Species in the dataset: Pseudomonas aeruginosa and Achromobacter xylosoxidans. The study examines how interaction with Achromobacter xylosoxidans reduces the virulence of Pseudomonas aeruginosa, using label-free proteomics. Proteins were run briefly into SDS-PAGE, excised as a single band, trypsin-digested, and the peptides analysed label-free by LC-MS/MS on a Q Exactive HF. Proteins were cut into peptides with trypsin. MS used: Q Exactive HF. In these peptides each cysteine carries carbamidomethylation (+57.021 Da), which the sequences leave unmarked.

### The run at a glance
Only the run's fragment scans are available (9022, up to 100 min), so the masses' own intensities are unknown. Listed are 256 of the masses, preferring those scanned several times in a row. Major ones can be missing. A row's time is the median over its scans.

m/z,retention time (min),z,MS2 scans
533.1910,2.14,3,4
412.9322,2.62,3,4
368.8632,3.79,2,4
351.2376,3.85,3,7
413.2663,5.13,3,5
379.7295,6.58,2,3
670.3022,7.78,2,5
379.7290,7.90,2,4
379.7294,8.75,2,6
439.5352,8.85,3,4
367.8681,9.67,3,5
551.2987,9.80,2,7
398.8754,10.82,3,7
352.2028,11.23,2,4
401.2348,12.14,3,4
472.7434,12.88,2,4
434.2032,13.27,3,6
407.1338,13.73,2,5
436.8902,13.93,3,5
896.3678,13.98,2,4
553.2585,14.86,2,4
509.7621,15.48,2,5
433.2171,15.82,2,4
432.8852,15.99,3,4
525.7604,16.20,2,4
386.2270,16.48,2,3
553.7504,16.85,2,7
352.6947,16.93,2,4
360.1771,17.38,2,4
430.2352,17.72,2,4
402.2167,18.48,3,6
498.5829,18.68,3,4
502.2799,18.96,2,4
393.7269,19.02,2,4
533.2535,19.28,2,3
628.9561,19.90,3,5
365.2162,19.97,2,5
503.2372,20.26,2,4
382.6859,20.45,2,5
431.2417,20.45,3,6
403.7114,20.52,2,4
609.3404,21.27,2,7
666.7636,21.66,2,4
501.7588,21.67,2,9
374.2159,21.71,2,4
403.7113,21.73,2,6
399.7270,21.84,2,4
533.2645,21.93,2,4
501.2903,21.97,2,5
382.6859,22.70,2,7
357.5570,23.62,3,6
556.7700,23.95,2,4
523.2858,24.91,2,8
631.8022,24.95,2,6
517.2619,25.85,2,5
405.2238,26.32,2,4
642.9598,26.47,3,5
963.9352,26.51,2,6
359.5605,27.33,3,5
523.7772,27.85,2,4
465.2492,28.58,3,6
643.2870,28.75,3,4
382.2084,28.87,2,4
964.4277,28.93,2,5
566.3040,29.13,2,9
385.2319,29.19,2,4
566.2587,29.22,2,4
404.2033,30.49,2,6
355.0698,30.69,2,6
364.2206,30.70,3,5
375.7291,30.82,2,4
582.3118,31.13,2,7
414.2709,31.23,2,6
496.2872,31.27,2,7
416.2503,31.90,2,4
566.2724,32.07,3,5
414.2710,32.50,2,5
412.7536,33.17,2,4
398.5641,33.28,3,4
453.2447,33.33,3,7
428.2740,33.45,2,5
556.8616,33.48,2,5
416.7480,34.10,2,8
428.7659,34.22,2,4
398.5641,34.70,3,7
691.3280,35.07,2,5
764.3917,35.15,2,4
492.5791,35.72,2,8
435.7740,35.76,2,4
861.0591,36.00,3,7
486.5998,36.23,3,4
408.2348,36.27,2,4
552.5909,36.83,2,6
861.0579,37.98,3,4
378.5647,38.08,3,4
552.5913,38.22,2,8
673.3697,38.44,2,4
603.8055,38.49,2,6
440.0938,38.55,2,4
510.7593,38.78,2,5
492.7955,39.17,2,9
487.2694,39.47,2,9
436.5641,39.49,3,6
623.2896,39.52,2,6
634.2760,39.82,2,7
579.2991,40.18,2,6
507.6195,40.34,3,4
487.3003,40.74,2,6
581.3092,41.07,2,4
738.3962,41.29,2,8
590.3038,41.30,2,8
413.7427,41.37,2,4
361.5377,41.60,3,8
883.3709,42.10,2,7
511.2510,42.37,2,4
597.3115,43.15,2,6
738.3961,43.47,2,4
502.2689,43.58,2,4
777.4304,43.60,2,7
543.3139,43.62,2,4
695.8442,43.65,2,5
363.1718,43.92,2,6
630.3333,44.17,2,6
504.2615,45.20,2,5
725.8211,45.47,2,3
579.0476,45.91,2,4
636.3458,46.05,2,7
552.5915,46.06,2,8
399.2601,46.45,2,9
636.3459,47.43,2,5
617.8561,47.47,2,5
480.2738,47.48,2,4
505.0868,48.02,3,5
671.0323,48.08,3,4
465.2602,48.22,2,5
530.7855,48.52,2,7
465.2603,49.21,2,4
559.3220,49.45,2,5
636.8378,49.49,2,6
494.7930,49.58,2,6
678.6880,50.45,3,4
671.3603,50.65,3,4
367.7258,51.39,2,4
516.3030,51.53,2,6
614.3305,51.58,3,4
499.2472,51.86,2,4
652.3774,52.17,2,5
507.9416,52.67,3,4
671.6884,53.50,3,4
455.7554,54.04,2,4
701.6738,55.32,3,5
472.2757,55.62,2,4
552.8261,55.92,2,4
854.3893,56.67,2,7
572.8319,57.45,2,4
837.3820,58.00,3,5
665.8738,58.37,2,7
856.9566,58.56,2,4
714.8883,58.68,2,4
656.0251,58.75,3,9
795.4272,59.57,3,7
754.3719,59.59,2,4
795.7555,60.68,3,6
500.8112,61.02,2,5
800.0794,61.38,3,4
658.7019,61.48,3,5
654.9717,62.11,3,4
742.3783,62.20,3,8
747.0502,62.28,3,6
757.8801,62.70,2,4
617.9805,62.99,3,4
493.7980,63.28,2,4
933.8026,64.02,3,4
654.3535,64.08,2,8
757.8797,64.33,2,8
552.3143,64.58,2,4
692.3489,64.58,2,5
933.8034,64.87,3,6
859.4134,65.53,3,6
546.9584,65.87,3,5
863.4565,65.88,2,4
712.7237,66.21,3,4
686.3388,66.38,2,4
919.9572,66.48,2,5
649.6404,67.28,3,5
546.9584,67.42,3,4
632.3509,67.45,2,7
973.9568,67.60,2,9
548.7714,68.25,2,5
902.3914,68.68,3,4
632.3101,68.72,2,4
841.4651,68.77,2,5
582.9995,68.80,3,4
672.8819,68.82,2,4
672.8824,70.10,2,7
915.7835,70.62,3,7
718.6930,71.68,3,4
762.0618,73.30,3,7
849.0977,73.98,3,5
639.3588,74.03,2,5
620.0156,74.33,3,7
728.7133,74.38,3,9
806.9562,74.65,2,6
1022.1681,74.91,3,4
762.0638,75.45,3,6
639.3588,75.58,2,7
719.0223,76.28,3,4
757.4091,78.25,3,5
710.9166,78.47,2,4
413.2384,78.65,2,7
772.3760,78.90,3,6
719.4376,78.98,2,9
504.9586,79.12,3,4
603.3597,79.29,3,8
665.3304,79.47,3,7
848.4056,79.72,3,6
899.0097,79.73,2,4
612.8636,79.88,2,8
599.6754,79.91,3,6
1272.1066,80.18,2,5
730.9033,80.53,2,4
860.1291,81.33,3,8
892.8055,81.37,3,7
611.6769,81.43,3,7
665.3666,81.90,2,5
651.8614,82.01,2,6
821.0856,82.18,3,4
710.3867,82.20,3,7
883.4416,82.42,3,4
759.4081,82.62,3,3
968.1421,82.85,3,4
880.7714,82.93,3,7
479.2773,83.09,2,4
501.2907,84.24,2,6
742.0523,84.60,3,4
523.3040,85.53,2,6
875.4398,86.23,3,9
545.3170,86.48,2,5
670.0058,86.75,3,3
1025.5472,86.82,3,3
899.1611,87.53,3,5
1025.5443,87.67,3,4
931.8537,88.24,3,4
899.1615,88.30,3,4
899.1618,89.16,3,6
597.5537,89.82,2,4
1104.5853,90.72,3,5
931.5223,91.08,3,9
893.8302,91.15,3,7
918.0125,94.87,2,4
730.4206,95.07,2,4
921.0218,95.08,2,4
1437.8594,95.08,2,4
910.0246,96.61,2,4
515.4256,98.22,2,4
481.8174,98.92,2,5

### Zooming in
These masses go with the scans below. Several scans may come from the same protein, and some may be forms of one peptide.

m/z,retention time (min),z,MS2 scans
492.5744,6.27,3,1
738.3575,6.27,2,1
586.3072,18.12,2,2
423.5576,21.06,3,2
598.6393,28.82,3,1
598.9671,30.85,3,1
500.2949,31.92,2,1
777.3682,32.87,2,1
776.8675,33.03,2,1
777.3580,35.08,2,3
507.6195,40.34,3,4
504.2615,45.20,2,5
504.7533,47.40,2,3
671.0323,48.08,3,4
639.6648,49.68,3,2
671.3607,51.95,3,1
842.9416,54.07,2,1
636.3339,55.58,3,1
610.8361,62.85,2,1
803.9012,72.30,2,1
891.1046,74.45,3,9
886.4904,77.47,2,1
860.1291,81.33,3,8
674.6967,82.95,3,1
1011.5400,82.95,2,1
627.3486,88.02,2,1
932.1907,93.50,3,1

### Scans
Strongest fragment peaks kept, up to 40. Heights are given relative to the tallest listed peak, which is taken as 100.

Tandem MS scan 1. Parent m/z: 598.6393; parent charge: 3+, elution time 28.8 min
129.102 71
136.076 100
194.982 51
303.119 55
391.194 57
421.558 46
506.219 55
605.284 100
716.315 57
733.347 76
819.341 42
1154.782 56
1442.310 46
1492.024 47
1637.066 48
What it could be:
1) IKQAIADGTYQVDSER (high)
Protein: Negative regulator of flagellin synthesis (flgM, Q9HYP5, Pseudomonas aeruginosa)
Ion assignments: 605.28 = y(5) | 136.08 = immonium Y | 733.35 = y(6) | 716.32 = y(6)-NH3 | 391.19 = y(3) | 506.22 = y(4)

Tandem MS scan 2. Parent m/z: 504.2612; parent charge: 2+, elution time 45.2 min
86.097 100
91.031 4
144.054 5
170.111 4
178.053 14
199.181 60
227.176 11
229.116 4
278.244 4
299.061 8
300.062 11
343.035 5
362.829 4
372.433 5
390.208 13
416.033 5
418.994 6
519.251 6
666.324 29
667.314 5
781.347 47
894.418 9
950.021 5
What it could be:
1) LLDFESQR (very high)
Protein: Negative regulator of flagellin synthesis (flgM, Q9HYP5, Pseudomonas aeruginosa)
Ion assignments: 86.10 = immonium L/I | 199.18 = a(2) | 781.35 = y(6) | 666.32 = y(5) | 390.21 = y(3) | 227.18 = b(2) | 894.42 = y(7) | 519.25 = y(4) | 229.12 = int(LD)

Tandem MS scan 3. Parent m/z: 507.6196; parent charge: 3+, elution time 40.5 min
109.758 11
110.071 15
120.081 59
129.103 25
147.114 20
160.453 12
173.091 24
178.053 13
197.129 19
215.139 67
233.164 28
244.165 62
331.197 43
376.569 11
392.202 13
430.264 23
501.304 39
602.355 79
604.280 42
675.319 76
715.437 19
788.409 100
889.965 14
What it could be:
1) EIGGAHGALITAVSPK (high)
Protein: alcohol dehydrogenase (BIZ92_07505, A0A1R1JZH8, Alcaligenes xylosoxydans)
Ion assignments: 788.41 = b(9)-H2O | 602.36 = y(6) | 675.32 = b(8)-H2O | 215.14 = a(2) | 244.17 = y(2) | 331.20 = y(3) | 604.28 = b(7)-H2O | 501.30 = y(5) | 129.10 = y(1)-H2O | 173.09 = int(TA) | 430.26 = y(4) | 147.11 = y(1) | 715.44 = y(7) | 110.07 = immonium H

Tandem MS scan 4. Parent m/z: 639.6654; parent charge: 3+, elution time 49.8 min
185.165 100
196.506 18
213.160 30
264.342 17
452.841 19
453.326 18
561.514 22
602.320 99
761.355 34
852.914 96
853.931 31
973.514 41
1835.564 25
What it could be:
1) VIDFNRLN[Deamidated]PGSTPATTGR (very low)
2) VIDFN[Deamidated]RLNPGSTPATTGR (very low)
Protein: Negative regulator of flagellin synthesis (flgM, Q9HYP5, Pseudomonas aeruginosa), if the peptide is right
Ion assignments, assuming the first: 185.17 = a(2) | 602.32 = y(6) | 852.91 = y(16)^2 | 973.51 = b(8) | 213.16 = b(2)

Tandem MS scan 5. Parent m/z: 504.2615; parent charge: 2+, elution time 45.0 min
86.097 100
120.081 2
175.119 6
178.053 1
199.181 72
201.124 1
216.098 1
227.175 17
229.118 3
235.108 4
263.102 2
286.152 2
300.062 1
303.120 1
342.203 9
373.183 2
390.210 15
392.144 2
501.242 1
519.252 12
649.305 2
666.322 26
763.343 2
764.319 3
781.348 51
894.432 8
Same precursor as scan 2 and at about the same time. Shared peaks include scan 2's b(2), y(3), y(4), y(5), y(6) and y(7).
What it could be:
1) LLDFESQR (very high)
Protein: Negative regulator of flagellin synthesis (flgM, Q9HYP5, Pseudomonas aeruginosa)
Ion assignments: 86.10 = immonium L/I | 199.18 = a(2) | 781.35 = y(6) | 666.32 = y(5) | 227.18 = b(2) | 390.21 = y(3) | 519.25 = y(4) | 342.20 = b(3) | 894.43 = y(7) | 175.12 = y(1) | 235.11 = int(DF-CO) | 229.12 = int(LD) | 764.32 = y(6)-NH3 | 373.18 = y(3)-NH3 | 263.10 = int(DF) | 392.14 = int(DFE) | 286.15 = y(2)-NH3 | 120.08 = immonium F | 763.34 = y(6)-H2O | 201.12 = int(LD-CO) | 216.10 = int(SQ) | 501.24 = y(4)-H2O

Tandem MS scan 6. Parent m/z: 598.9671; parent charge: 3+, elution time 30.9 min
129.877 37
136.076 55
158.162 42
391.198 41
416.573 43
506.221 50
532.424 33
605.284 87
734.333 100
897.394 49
Compared with scan 1, the neutral mass is about 0.98 Da heavier. The peaks in common include that scan's y(3), y(4) and y(5). Shifted by that mass: that scan's y(6) to 734.33.
What it could be:
1) IKQAIADGTYQ[Deamidated]VDSER (moderate)
Protein: Negative regulator of flagellin synthesis (flgM, Q9HYP5, Pseudomonas aeruginosa), if the peptide is right
Ion assignments: 734.33 = y(6) | 605.28 = y(5) | 136.08 = immonium Y | 506.22 = y(4) | 897.39 = y(7) | 391.20 = y(3)

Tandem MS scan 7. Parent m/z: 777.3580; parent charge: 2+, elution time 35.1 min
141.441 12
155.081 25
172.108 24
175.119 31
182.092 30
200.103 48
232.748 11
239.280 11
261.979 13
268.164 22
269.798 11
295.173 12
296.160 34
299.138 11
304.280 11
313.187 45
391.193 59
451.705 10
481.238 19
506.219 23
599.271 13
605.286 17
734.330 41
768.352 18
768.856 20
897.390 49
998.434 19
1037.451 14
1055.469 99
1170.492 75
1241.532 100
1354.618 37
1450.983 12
Compared with scan 1, this peptide measures about 240.19 Da lighter. Recurring here: scan 1's y(3), y(4) and y(5).
What it could be:
1) QAIADGTYQ[Deamidated]VDSER (very high)
Protein: Negative regulator of flagellin synthesis (flgM, Q9HYP5, Pseudomonas aeruginosa)
Ion assignments: 1241.53 = y(11) | 1055.47 = y(9) | 1170.49 = y(10) | 391.19 = y(3) | 897.39 = y(7) | 200.10 = b(2) | 313.19 = b(3) | 734.33 = y(6) | 1354.62 = y(12) | 296.16 = b(3)-NH3 | 175.12 = y(1) | 182.09 = b(2)-H2O | 172.11 = a(2) | 506.22 = y(4) | 768.86 = p-H2O^2 M+1 | 481.24 = b(5)-H2O | 998.43 = y(8) | 768.35 = p-H2O^2 | 605.29 = y(5) | 1037.45 = y(9)-H2O | 295.17 = b(3)-H2O

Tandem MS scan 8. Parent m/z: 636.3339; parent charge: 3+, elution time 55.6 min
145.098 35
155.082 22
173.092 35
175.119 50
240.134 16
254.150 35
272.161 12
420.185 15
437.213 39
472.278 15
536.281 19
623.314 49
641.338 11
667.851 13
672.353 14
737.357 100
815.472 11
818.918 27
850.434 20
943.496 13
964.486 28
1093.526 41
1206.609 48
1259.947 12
What it could be:
1) ATVATEKLENINSVFDR (very high)
Protein: alcohol dehydrogenase (BIZ92_07505, A0A1R1JZH8, Alcaligenes xylosoxydans)
Ion assignments: 737.36 = y(6) | 175.12 = y(1) | 623.31 = y(5) | 1206.61 = y(10) | 1093.53 = y(9) | 437.21 = y(3) | 145.10 = a(2) | 254.15 = b(3)-H2O | 173.09 = b(2) | 964.49 = y(8) | 155.08 = b(2)-H2O | 850.43 = y(7) | 536.28 = y(4) | 472.28 = int(TEKL) | 420.19 = y(3)-NH3 | 667.85 = y(11)^2 | 272.16 = b(3)

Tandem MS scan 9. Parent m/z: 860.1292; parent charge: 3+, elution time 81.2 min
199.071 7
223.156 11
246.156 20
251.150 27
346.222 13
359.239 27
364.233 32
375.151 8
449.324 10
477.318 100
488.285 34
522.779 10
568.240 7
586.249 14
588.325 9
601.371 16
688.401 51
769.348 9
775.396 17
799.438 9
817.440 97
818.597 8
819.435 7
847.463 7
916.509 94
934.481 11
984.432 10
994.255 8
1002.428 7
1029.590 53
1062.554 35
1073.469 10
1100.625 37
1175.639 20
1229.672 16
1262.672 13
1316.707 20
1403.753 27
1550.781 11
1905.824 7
What it could be:
1) HILIPTDGSQLSSEALVESLELAR (very high)
Protein: Universal stress protein (O9570_28565, A0A9P1RMJ6, Alcaligenes xylosoxydans)
Ion assignments: 477.32 = b(4) | 817.44 = y(7) | 916.51 = y(8) | 1029.59 = y(9) | 688.40 = y(6) | 1100.63 = y(10) | 1062.55 = b(10) | 488.29 = y(4) | 364.23 = b(3) | 359.24 = y(3) | 251.15 = b(2) | 1316.71 = y(12) | 246.16 = y(2) | 1175.64 = b(11) | 775.40 = b(15)^2 | 601.37 = y(5) | 1229.67 = y(11) | 586.25 = int(PTDGSQ) | 346.22 = b(3)-H2O | 1262.67 = b(12) | 223.16 = a(2) | 522.78 = b(10)-H2O^2 | 449.32 = a(4) | 588.33 = b(11)^2 | 799.44 = y(7)-H2O | 375.15 = int(SSEA) | 847.46 = b(8)

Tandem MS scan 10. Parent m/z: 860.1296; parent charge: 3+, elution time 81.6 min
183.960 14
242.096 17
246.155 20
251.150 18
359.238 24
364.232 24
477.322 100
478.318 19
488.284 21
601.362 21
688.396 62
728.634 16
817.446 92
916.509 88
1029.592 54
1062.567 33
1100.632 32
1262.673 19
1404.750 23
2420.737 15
The same precursor as scan 9 and at about the same time. The peaks in common include that scan's y(3), y(4), y(5), y(6), y(7), y(8), y(9) and y(10).
What it could be:
1) HILIPTDGSQLSSEALVESLELAR (very high)
Protein: Universal stress protein (O9570_28565, A0A9P1RMJ6, Alcaligenes xylosoxydans)
Ion assignments: 477.32 = b(4) | 817.45 = y(7) | 916.51 = y(8) | 688.40 = y(6) | 1029.59 = y(9) | 1062.57 = b(10) | 1100.63 = y(10) | 359.24 = y(3) | 364.23 = b(3) | 601.36 = y(5) | 488.28 = y(4) | 246.16 = y(2) | 1262.67 = b(12) | 251.15 = b(2)

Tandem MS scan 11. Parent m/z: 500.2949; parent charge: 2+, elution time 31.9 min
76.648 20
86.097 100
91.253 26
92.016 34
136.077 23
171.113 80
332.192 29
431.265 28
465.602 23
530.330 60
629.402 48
What it could be:
1) LGAEVVVNAK (very high)
Protein: alcohol dehydrogenase (BIZ92_07505, A0A1R1JZH8, Alcaligenes xylosoxydans)
Ion assignments: 86.10 = immonium L/I | 171.11 = b(2) | 530.33 = y(5) | 629.40 = y(6) | 332.19 = y(3) | 431.27 = y(4)

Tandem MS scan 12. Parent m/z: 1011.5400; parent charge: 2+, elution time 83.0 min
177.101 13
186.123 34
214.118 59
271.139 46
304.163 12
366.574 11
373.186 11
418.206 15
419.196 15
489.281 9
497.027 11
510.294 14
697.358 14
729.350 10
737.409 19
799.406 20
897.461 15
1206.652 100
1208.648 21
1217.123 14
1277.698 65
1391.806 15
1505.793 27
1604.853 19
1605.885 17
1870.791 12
What it could be:
1) NVGFVDIAPVLCAGVTVYK (moderate)
2) NVGFVEVAPVLCAGVTVYK (very low)
Another sequence also explains some of the peaks.
Protein: alcohol dehydrogenase (BIZ92_07505, A0A1R1JZH8, Alcaligenes xylosoxydans), if the peptide is right
Ion assignments, assuming the first: 1206.65 = y(11) | 1277.70 = y(12) | 214.12 = b(2) | 271.14 = b(3) | 186.12 = a(2) | 1505.79 = y(14) | 799.41 = b(8)-NH3 | 737.41 = y(7) | 1604.85 = y(15) | 897.46 = y(8) | 418.21 = b(4) | 510.29 = y(4) | 304.16 = int(VGF)

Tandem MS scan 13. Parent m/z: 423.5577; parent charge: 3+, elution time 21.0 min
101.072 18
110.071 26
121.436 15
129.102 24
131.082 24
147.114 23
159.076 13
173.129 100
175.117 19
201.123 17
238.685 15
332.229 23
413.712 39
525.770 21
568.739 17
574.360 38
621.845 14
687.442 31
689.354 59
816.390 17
What it could be: none found

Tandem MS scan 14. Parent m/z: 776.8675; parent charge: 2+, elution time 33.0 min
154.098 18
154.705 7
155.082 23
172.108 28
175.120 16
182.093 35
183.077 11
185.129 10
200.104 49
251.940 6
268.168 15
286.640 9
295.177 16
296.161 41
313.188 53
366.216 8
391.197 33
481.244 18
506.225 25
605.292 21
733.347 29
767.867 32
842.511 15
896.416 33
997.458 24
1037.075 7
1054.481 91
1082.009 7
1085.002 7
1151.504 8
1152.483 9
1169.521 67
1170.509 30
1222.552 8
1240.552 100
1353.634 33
Relative to scan 7, the neutral mass is about 0.98 Da lighter. The peaks in common include that scan's b(2), b(3), y(1), y(3), y(4) and y(5). Shifted by that mass: scan 7's y(6) to 733.35, y(7) to 896.42, y(8) to 997.46, y(9) to 1054.48, y(10) to 1169.52.
What it could be:
1) QAIADGTYQVDSER (very high)
Protein: Negative regulator of flagellin synthesis (flgM, Q9HYP5, Pseudomonas aeruginosa)
Ion assignments: 1240.55 = y(11) | 1054.48 = y(9) | 1169.52 = y(10) | 313.19 = b(3) | 200.10 = b(2) | 296.16 = b(3)-NH3 | 182.09 = b(2)-H2O | 896.42 = y(7) | 391.20 = y(3) | 1353.63 = y(12) | 767.87 = p-H2O^2 | 733.35 = y(6) | 172.11 = a(2) | 506.23 = y(4) | 997.46 = y(8) | 605.29 = y(5) | 481.24 = b(5)-H2O | 295.18 = b(3)-H2O | 175.12 = y(1) | 183.08 = b(2)-NH3 | 185.13 = int(AI) | 1152.48 = y(10)-NH3 | 1222.55 = y(11)-H2O | 1151.50 = y(10)-H2O | 366.22 = b(4)-H2O

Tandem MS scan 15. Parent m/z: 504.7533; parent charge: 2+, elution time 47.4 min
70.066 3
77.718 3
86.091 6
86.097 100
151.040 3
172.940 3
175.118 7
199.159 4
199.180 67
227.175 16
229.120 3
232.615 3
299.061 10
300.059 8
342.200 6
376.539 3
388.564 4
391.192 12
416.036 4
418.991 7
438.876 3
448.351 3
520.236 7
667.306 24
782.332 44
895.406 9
Against scan 5, this peptide measures about 0.98 Da heavier. The peaks in common include scan 5's b(2), b(3) and y(1). Moved by the same mass: that scan's y(3) to 391.19, y(4) to 520.24, y(5) to 667.31, y(6) to 782.33, y(7) to 895.41.
What it could be:
1) LLDFESQ[Deamidated]R (very high)
Protein: Negative regulator of flagellin synthesis (flgM, Q9HYP5, Pseudomonas aeruginosa)
Ion assignments: 86.10 = immonium L/I | 199.18 = a(2) | 782.33 = y(6) | 667.31 = y(5) | 227.18 = b(2) | 391.19 = y(3) | 895.41 = y(7) | 175.12 = y(1) | 520.24 = y(4) | 342.20 = b(3)

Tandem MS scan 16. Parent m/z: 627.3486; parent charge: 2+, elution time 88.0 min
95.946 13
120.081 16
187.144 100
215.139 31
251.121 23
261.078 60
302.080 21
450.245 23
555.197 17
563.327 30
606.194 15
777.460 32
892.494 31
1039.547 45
What it could be:
1) TLFDTLIGAFR (very high)
Protein: Flagellar hook-associated protein 1 (CAZ10_06645, A0A241XTQ6, Pseudomonas aeruginosa)
Ion assignments: 187.14 = a(2) | 1039.55 = y(9) | 777.46 = y(7) | 892.49 = y(8) | 215.14 = b(2) | 563.33 = y(5) | 450.25 = y(4) | 120.08 = immonium F

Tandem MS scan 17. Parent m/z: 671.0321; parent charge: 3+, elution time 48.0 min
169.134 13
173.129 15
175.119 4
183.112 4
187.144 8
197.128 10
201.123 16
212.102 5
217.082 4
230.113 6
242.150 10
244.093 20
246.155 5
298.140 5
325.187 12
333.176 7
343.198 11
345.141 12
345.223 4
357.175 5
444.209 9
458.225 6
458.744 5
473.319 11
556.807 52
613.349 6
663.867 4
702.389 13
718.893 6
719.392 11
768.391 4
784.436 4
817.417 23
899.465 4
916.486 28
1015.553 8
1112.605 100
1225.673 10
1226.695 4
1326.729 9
What it could be:
1) VTDQLQTLPVVDNDKVAR (very high)
Protein: Negative regulator of flagellin synthesis (flgM, Q9HYP5, Pseudomonas aeruginosa)
Ion assignments: 1112.61 = y(10) | 556.81 = y(10)^2 | 916.49 = y(8) | 817.42 = y(7) | 244.09 = int(DQ) | 201.12 = b(2) | 173.13 = a(2) | 169.13 = int(PV-CO) | 702.39 = y(6) | 325.19 = int(LQT-H2O) | 345.14 = int(TDQ) | 473.32 = y(4) | 343.20 = int(LQT) | 719.39 = y(13)-NH3^2 | 197.13 = int(PV) | 242.15 = int(QL) | 1326.73 = y(12) | 444.21 = b(4) | 1015.55 = y(9) | 613.35 = y(11)^2 | 718.89 = y(13)-H2O^2 | 458.23 = int(TDQL) | 230.11 = int(QT) | 298.14 = b(3)-H2O | 212.10 = int(QT-H2O) | 357.18 = int(DQL) | 246.16 = y(2) | 458.74 = y(8)^2 | 663.87 = y(12)^2 | 345.22 = y(3) | 899.47 = y(8)-NH3 | 183.11 = b(2)-H2O | 175.12 = y(1) | 784.44 = y(14)^2 | 217.08 = int(TD) | 768.39 = b(7)-H2O

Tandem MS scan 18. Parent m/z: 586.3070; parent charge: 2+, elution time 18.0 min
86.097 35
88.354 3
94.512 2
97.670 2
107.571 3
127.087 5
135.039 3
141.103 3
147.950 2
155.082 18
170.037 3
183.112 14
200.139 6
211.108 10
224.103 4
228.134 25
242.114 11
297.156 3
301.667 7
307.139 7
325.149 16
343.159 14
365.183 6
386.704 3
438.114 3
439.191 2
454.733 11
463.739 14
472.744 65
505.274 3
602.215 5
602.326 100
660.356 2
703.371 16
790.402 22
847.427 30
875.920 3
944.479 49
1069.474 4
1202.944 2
What it could be:
1) LNPGSTPATTGR (very high)
Protein: Negative regulator of flagellin synthesis (flgM, Q9HYP5, Pseudomonas aeruginosa)
Ion assignments: 602.33 = y(6) | 472.74 = y(10)^2 | 944.48 = y(10) | 86.10 = immonium L/I | 847.43 = y(9) | 228.13 = b(2) | 790.40 = y(8) | 155.08 = int(PG) | 703.37 = y(7) | 463.74 = y(10)-H2O^2 | 343.16 = int(PGST) | 242.11 = int(PGS) | 211.11 = b(2)-NH3 | 301.67 = y(6)^2 | 200.14 = a(2) | 365.18 = b(4)-NH3 | 127.09 = int(PG-CO) | 224.10 = int(PGS-H2O) | 505.27 = y(5) | 386.70 = y(8)-H2O^2

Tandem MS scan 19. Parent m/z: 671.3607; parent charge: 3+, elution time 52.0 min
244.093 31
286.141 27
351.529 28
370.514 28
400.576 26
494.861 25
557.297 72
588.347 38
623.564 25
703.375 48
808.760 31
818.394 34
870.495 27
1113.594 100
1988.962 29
Compared with scan 17, this peptide measures about 0.99 Da heavier. Shifted by that mass: scan 17's y(6) to 703.38, y(7) to 818.39, y(10) to 1113.59.
What it could be:
1) VTDQLQTLPVVDN[Deamidated]DKVAR (high)
Protein: Negative regulator of flagellin synthesis (flgM, Q9HYP5, Pseudomonas aeruginosa)
Ion assignments: 1113.59 = y(10) | 557.30 = b(5) | 703.38 = y(6) | 588.35 = y(5) | 818.39 = y(7) | 244.09 = int(DQ)

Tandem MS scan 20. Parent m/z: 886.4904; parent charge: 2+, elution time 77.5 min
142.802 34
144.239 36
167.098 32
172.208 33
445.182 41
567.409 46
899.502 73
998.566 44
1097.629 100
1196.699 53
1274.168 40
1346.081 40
What it could be:
1) NFSNLVVVSPDIGGVVR (high)
Protein: Ribose-phosphate pyrophosphokinase (prs, A0A0A5JFI4, Alcaligenes xylosoxydans)
Ion assignments: 1097.63 = y(11) | 899.50 = y(9) | 1196.70 = y(12) | 998.57 = y(10) | 445.18 = b(4)-H2O

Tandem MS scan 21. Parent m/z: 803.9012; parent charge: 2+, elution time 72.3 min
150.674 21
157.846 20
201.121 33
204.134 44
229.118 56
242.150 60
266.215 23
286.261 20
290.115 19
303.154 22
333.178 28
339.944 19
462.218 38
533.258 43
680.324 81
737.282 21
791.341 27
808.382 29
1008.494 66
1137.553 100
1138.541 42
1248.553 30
What it could be:
1) LDLQESLQFAEEGK (very high)
Protein: alcohol dehydrogenase (BIZ92_07505, A0A1R1JZH8, Alcaligenes xylosoxydans)
Ion assignments: 1137.55 = y(10) | 680.32 = y(6) | 1008.49 = y(9) | 242.15 = int(LQ) | 229.12 = b(2) | 204.13 = y(2) | 533.26 = y(5) | 462.22 = y(4) | 201.12 = a(2) | 808.38 = y(7) | 333.18 = y(3)

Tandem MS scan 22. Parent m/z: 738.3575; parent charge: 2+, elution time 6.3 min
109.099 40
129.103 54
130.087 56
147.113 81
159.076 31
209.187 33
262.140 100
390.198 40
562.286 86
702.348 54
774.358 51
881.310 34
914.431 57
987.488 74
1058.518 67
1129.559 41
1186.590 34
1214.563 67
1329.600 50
What it could be:
1) TGSTAAGRPDATGADK (very high)
Protein: Negative regulator of flagellin synthesis (flgM, Q9HYP5, Pseudomonas aeruginosa)
Ion assignments: 262.14 = y(2) | 562.29 = y(6) | 147.11 = y(1) | 987.49 = y(10) | 1214.56 = b(14) | 1058.52 = y(11) | 914.43 = b(10) | 130.09 = y(1)-NH3 | 702.35 = b(8) | 129.10 = y(1)-H2O | 774.36 = y(8) | 1329.60 = b(15) | 1129.56 = y(12) | 390.20 = y(4) | 159.08 = b(2)

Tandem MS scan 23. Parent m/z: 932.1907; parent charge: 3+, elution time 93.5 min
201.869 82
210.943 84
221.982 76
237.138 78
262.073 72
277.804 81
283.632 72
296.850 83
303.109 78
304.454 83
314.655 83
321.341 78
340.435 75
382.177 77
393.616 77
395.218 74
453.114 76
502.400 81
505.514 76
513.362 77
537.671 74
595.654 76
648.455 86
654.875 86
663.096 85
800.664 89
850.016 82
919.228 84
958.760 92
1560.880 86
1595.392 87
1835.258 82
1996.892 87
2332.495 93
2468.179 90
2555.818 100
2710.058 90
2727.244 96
What it could be: not identified

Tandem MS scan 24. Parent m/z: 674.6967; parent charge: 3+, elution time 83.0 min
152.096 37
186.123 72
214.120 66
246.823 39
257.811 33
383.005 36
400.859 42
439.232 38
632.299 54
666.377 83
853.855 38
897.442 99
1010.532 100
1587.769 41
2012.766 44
What it could be:
1) NVGFVDIAPVLCAGVTVYK (high)
Protein: alcohol dehydrogenase (BIZ92_07505, A0A1R1JZH8, Alcaligenes xylosoxydans)
Ion assignments: 1010.53 = y(9) | 897.44 = y(8) | 666.38 = y(6) | 186.12 = a(2) | 214.12 = b(2) | 632.30 = b(6)

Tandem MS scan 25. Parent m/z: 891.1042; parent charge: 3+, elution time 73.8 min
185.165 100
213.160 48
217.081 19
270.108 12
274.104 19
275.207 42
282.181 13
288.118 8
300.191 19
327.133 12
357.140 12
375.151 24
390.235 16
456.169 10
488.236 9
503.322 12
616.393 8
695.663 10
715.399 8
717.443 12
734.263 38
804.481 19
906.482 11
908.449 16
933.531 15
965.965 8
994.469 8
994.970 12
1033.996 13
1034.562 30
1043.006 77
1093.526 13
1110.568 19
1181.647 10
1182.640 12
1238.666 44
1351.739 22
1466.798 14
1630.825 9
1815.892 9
What it could be: no peptide assigned

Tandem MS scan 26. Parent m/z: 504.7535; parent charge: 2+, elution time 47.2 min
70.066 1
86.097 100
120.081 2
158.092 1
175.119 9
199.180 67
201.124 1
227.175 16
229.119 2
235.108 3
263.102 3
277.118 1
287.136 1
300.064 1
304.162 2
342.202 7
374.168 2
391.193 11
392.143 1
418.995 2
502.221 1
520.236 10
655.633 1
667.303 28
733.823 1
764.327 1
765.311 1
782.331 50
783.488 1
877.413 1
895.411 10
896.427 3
The same precursor as scan 15 and at about the same time. Shared peaks include scan 15's b(2), b(3), y(1), y(3), y(4), y(5), y(6) and y(7).
What it could be:
1) LLDFESQ[Deamidated]R (very high)
Protein: Negative regulator of flagellin synthesis (flgM, Q9HYP5, Pseudomonas aeruginosa)
Ion assignments: 86.10 = immonium L/I | 199.18 = a(2) | 782.33 = y(6) | 667.30 = y(5) | 227.18 = b(2) | 391.19 = y(3) | 520.24 = y(4) | 895.41 = y(7) | 175.12 = y(1) | 342.20 = b(3) | 235.11 = int(DF-CO) | 263.10 = int(DF) | 374.17 = y(3)-NH3 | 229.12 = int(LD) | 120.08 = immonium F | 304.16 = y(2) | 765.31 = y(6)-NH3 | 287.14 = y(2)-NH3 | 201.12 = int(LD-CO) | 502.22 = y(4)-H2O | 392.14 = int(DFE) | 764.33 = y(6)-H2O | 158.09 = y(1)-NH3 | 277.12 = int(FE)

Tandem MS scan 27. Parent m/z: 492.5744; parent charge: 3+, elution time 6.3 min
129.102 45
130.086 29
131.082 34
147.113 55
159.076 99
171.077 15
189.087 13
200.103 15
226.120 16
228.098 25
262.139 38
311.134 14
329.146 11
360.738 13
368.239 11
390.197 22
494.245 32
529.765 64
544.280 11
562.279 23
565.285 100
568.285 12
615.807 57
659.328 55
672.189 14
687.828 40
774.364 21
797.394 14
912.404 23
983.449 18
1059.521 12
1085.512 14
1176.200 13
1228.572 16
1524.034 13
Same neutral mass as scan 22, in a different charge state and at about the same time. Shared peaks include that scan's b(2), y(1), y(2), y(4), y(6) and y(8).
What it could be:
1) TGSTAAGRPDATGADK (very high)
Protein: Negative regulator of flagellin synthesis (flgM, Q9HYP5, Pseudomonas aeruginosa)
Ion assignments: 565.29 = y(12)^2 | 159.08 = b(2) | 529.77 = y(11)^2 | 615.81 = y(13)^2 | 147.11 = y(1) | 659.33 = y(14)^2 | 129.10 = y(1)-H2O | 687.83 = y(15)^2 | 262.14 = y(2) | 131.08 = a(2) | 494.25 = y(10)^2 | 130.09 = y(1)-NH3 | 228.10 = b(3)-H2O | 562.28 = y(6) | 390.20 = y(4) | 774.36 = y(8) | 200.10 = int(AAG) | 171.08 = int(ST-H2O) | 189.09 = int(ST) | 544.28 = y(6)-H2O | 329.15 = b(4)-H2O

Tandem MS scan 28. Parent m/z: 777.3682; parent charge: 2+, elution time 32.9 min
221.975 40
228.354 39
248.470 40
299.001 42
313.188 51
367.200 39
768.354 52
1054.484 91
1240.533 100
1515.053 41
What it could be: no reliable match

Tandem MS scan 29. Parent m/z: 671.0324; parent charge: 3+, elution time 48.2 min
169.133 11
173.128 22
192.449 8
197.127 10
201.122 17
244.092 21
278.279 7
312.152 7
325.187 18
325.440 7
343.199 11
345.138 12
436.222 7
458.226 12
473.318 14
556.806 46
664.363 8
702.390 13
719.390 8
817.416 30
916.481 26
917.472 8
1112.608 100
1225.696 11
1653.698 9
The same precursor as scan 17 and at about the same time. The peaks in common include scan 17's b(2), y(4), y(6), y(7), y(8), y(10) and y(10)^2.
What it could be:
1) VTDQLQTLPVVDNDKVAR (high)
Protein: Negative regulator of flagellin synthesis (flgM, Q9HYP5, Pseudomonas aeruginosa)
Ion assignments: 1112.61 = y(10) | 556.81 = y(10)^2 | 817.42 = y(7) | 916.48 = y(8) | 173.13 = a(2) | 244.09 = int(DQ) | 325.19 = int(LQT-H2O) | 201.12 = b(2) | 473.32 = y(4) | 702.39 = y(6) | 345.14 = int(TDQ) | 458.23 = int(TDQL) | 169.13 = int(PV-CO) | 343.20 = int(LQT) | 1225.70 = y(11) | 197.13 = int(PV) | 719.39 = y(13)-NH3^2

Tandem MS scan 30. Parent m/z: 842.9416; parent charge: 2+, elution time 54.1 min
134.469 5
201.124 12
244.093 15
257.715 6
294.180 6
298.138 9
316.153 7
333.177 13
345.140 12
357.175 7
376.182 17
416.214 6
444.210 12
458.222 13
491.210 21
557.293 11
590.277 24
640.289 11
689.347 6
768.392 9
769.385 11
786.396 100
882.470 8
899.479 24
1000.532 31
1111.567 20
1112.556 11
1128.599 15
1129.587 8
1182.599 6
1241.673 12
Compared with scan 17, this peptide measures about 326.21 Da lighter. Shared peaks include scan 17's b(2) and b(4). Shifted by that mass: scan 17's y(6) to 376.18 (y(3) here), y(7) to 491.21 (y(4) here), y(8) to 590.28 (y(5) here), y(9) to 689.35 (y(6) here), y(12) to 1000.53 (y(9) here).
What it could be:
1) VTDQLQTLPVVDNDK (very high)
Protein: Negative regulator of flagellin synthesis (flgM, Q9HYP5, Pseudomonas aeruginosa)
Ion assignments: 786.40 = b(7) | 1000.53 = y(9) | 590.28 = y(5) | 899.48 = b(8) | 491.21 = y(4) | 1111.57 = y(10)-NH3 | 376.18 = y(3) | 244.09 = int(DQ) | 1128.60 = y(10) | 458.22 = int(TDQL) | 345.14 = int(TDQ) | 1241.67 = y(11) | 201.12 = b(2) | 444.21 = b(4) | 640.29 = int(PVVDND) | 557.29 = b(5) | 768.39 = b(7)-H2O | 298.14 = b(3)-H2O | 357.18 = int(DQL) | 316.15 = b(3) | 689.35 = y(6) | 416.21 = a(4)

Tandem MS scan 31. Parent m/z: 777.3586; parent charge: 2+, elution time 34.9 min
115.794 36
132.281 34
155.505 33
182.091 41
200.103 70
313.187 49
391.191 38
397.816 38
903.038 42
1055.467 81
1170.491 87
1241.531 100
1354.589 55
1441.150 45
Same precursor as scan 7 and at about the same time. Recurring here: scan 7's b(2), b(3), y(3), y(9), y(10) and y(11).
What it could be:
1) QAIADGTYQ[Deamidated]VDSER (moderate)
Protein: Negative regulator of flagellin synthesis (flgM, Q9HYP5, Pseudomonas aeruginosa), if the peptide is right
Ion assignments: 1241.53 = y(11) | 1170.49 = y(10) | 1055.47 = y(9) | 200.10 = b(2) | 313.19 = b(3) | 182.09 = b(2)-H2O | 391.19 = y(3)

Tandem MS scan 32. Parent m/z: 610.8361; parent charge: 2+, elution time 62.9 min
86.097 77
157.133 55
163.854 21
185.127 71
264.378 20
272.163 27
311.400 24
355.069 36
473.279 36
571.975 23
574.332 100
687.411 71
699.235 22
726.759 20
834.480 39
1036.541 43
What it could be:
1) LASDFLTGQLR (very high)
Protein: Flagellar hook-associated protein 1 (CAZ10_06645, A0A241XTQ6, Pseudomonas aeruginosa)
Ion assignments: 574.33 = y(5) | 86.10 = immonium L/I | 687.41 = y(6) | 185.13 = b(2) | 157.13 = a(2) | 1036.54 = y(9) | 834.48 = y(7) | 473.28 = y(4) | 272.16 = b(3)

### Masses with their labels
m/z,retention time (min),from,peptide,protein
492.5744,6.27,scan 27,TGSTAAGRPDATGADK,flgM
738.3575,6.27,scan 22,TGSTAAGRPDATGADK,flgM
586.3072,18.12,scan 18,LNPGSTPATTGR,flgM
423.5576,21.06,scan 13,unassigned,-
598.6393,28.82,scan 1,IKQAIADGTYQVDSER,flgM
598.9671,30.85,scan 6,IKQAIADGTYQ[Deamidated]VDSER (uncertain),"flgM, if the peptide is right"
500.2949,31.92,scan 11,LGAEVVVNAK,alcohol dehydrogenase (A0A1R1JZH8)
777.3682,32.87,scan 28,unassigned,-
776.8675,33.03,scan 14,QAIADGTYQVDSER,flgM
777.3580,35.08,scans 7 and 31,QAIADGTYQ[Deamidated]VDSER,flgM
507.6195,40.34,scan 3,EIGGAHGALITAVSPK,alcohol dehydrogenase (A0A1R1JZH8)
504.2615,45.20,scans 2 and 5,LLDFESQR,flgM
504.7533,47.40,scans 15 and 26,LLDFESQ[Deamidated]R,flgM
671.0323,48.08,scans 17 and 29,VTDQLQTLPVVDNDKVAR,flgM
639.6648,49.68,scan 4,VIDFNRLN[Deamidated]PGSTPATTGR (only a guess),"flgM, if the peptide is right"
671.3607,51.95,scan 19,VTDQLQTLPVVDN[Deamidated]DKVAR,flgM
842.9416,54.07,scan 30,VTDQLQTLPVVDNDK,flgM
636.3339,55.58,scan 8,ATVATEKLENINSVFDR,alcohol dehydrogenase (A0A1R1JZH8)
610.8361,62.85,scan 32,LASDFLTGQLR,Flagellar hook-associated protein 1 (A0A241XTQ6)
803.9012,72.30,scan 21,LDLQESLQFAEEGK,alcohol dehydrogenase (A0A1R1JZH8)
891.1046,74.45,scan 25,unassigned,-
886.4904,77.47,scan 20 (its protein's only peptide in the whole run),NFSNLVVVSPDIGGVVR,prs (rests on one peptide)
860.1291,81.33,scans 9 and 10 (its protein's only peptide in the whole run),HILIPTDGSQLSSEALVESLELAR,Universal stress protein (A0A9P1RMJ6) (rests on one peptide)
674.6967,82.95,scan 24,NVGFVDIAPVLCAGVTVYK,alcohol dehydrogenase (A0A1R1JZH8)
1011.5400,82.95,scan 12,NVGFVDIAPVLCAGVTVYK (uncertain),"alcohol dehydrogenase (A0A1R1JZH8), if the peptide is right"
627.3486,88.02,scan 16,TLFDTLIGAFR,Flagellar hook-associated protein 1 (A0A241XTQ6)
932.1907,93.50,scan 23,unassigned,-

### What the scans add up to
- Scans 1, 2, 5, 7, 14, 15, 17, 18, 19, 22, 26, 27, 29 and 30: 7 peptides of Negative regulator of flagellin synthesis (flgM, Q9HYP5, Pseudomonas aeruginosa). These scans cover residues 8-35, 62-95 and 100-107 of its 107 residues. Scans 4, 6 and 31 may belong here too.
- Scans 3, 8, 11, 21 and 24: 5 peptides of alcohol dehydrogenase (BIZ92_07505, A0A1R1JZH8, Alcaligenes xylosoxydans). These scans cover residues 141-159, 211-220, 231-246, 294-307 and 310-326 of its 342 residues. Scan 12 may belong here too.
- Scans 16 and 32: 2 peptides of Flagellar hook-associated protein 1 (CAZ10_06645, A0A241XTQ6, Pseudomonas aeruginosa). These scans cover residues 66-76 and 672-682 of its 682 residues.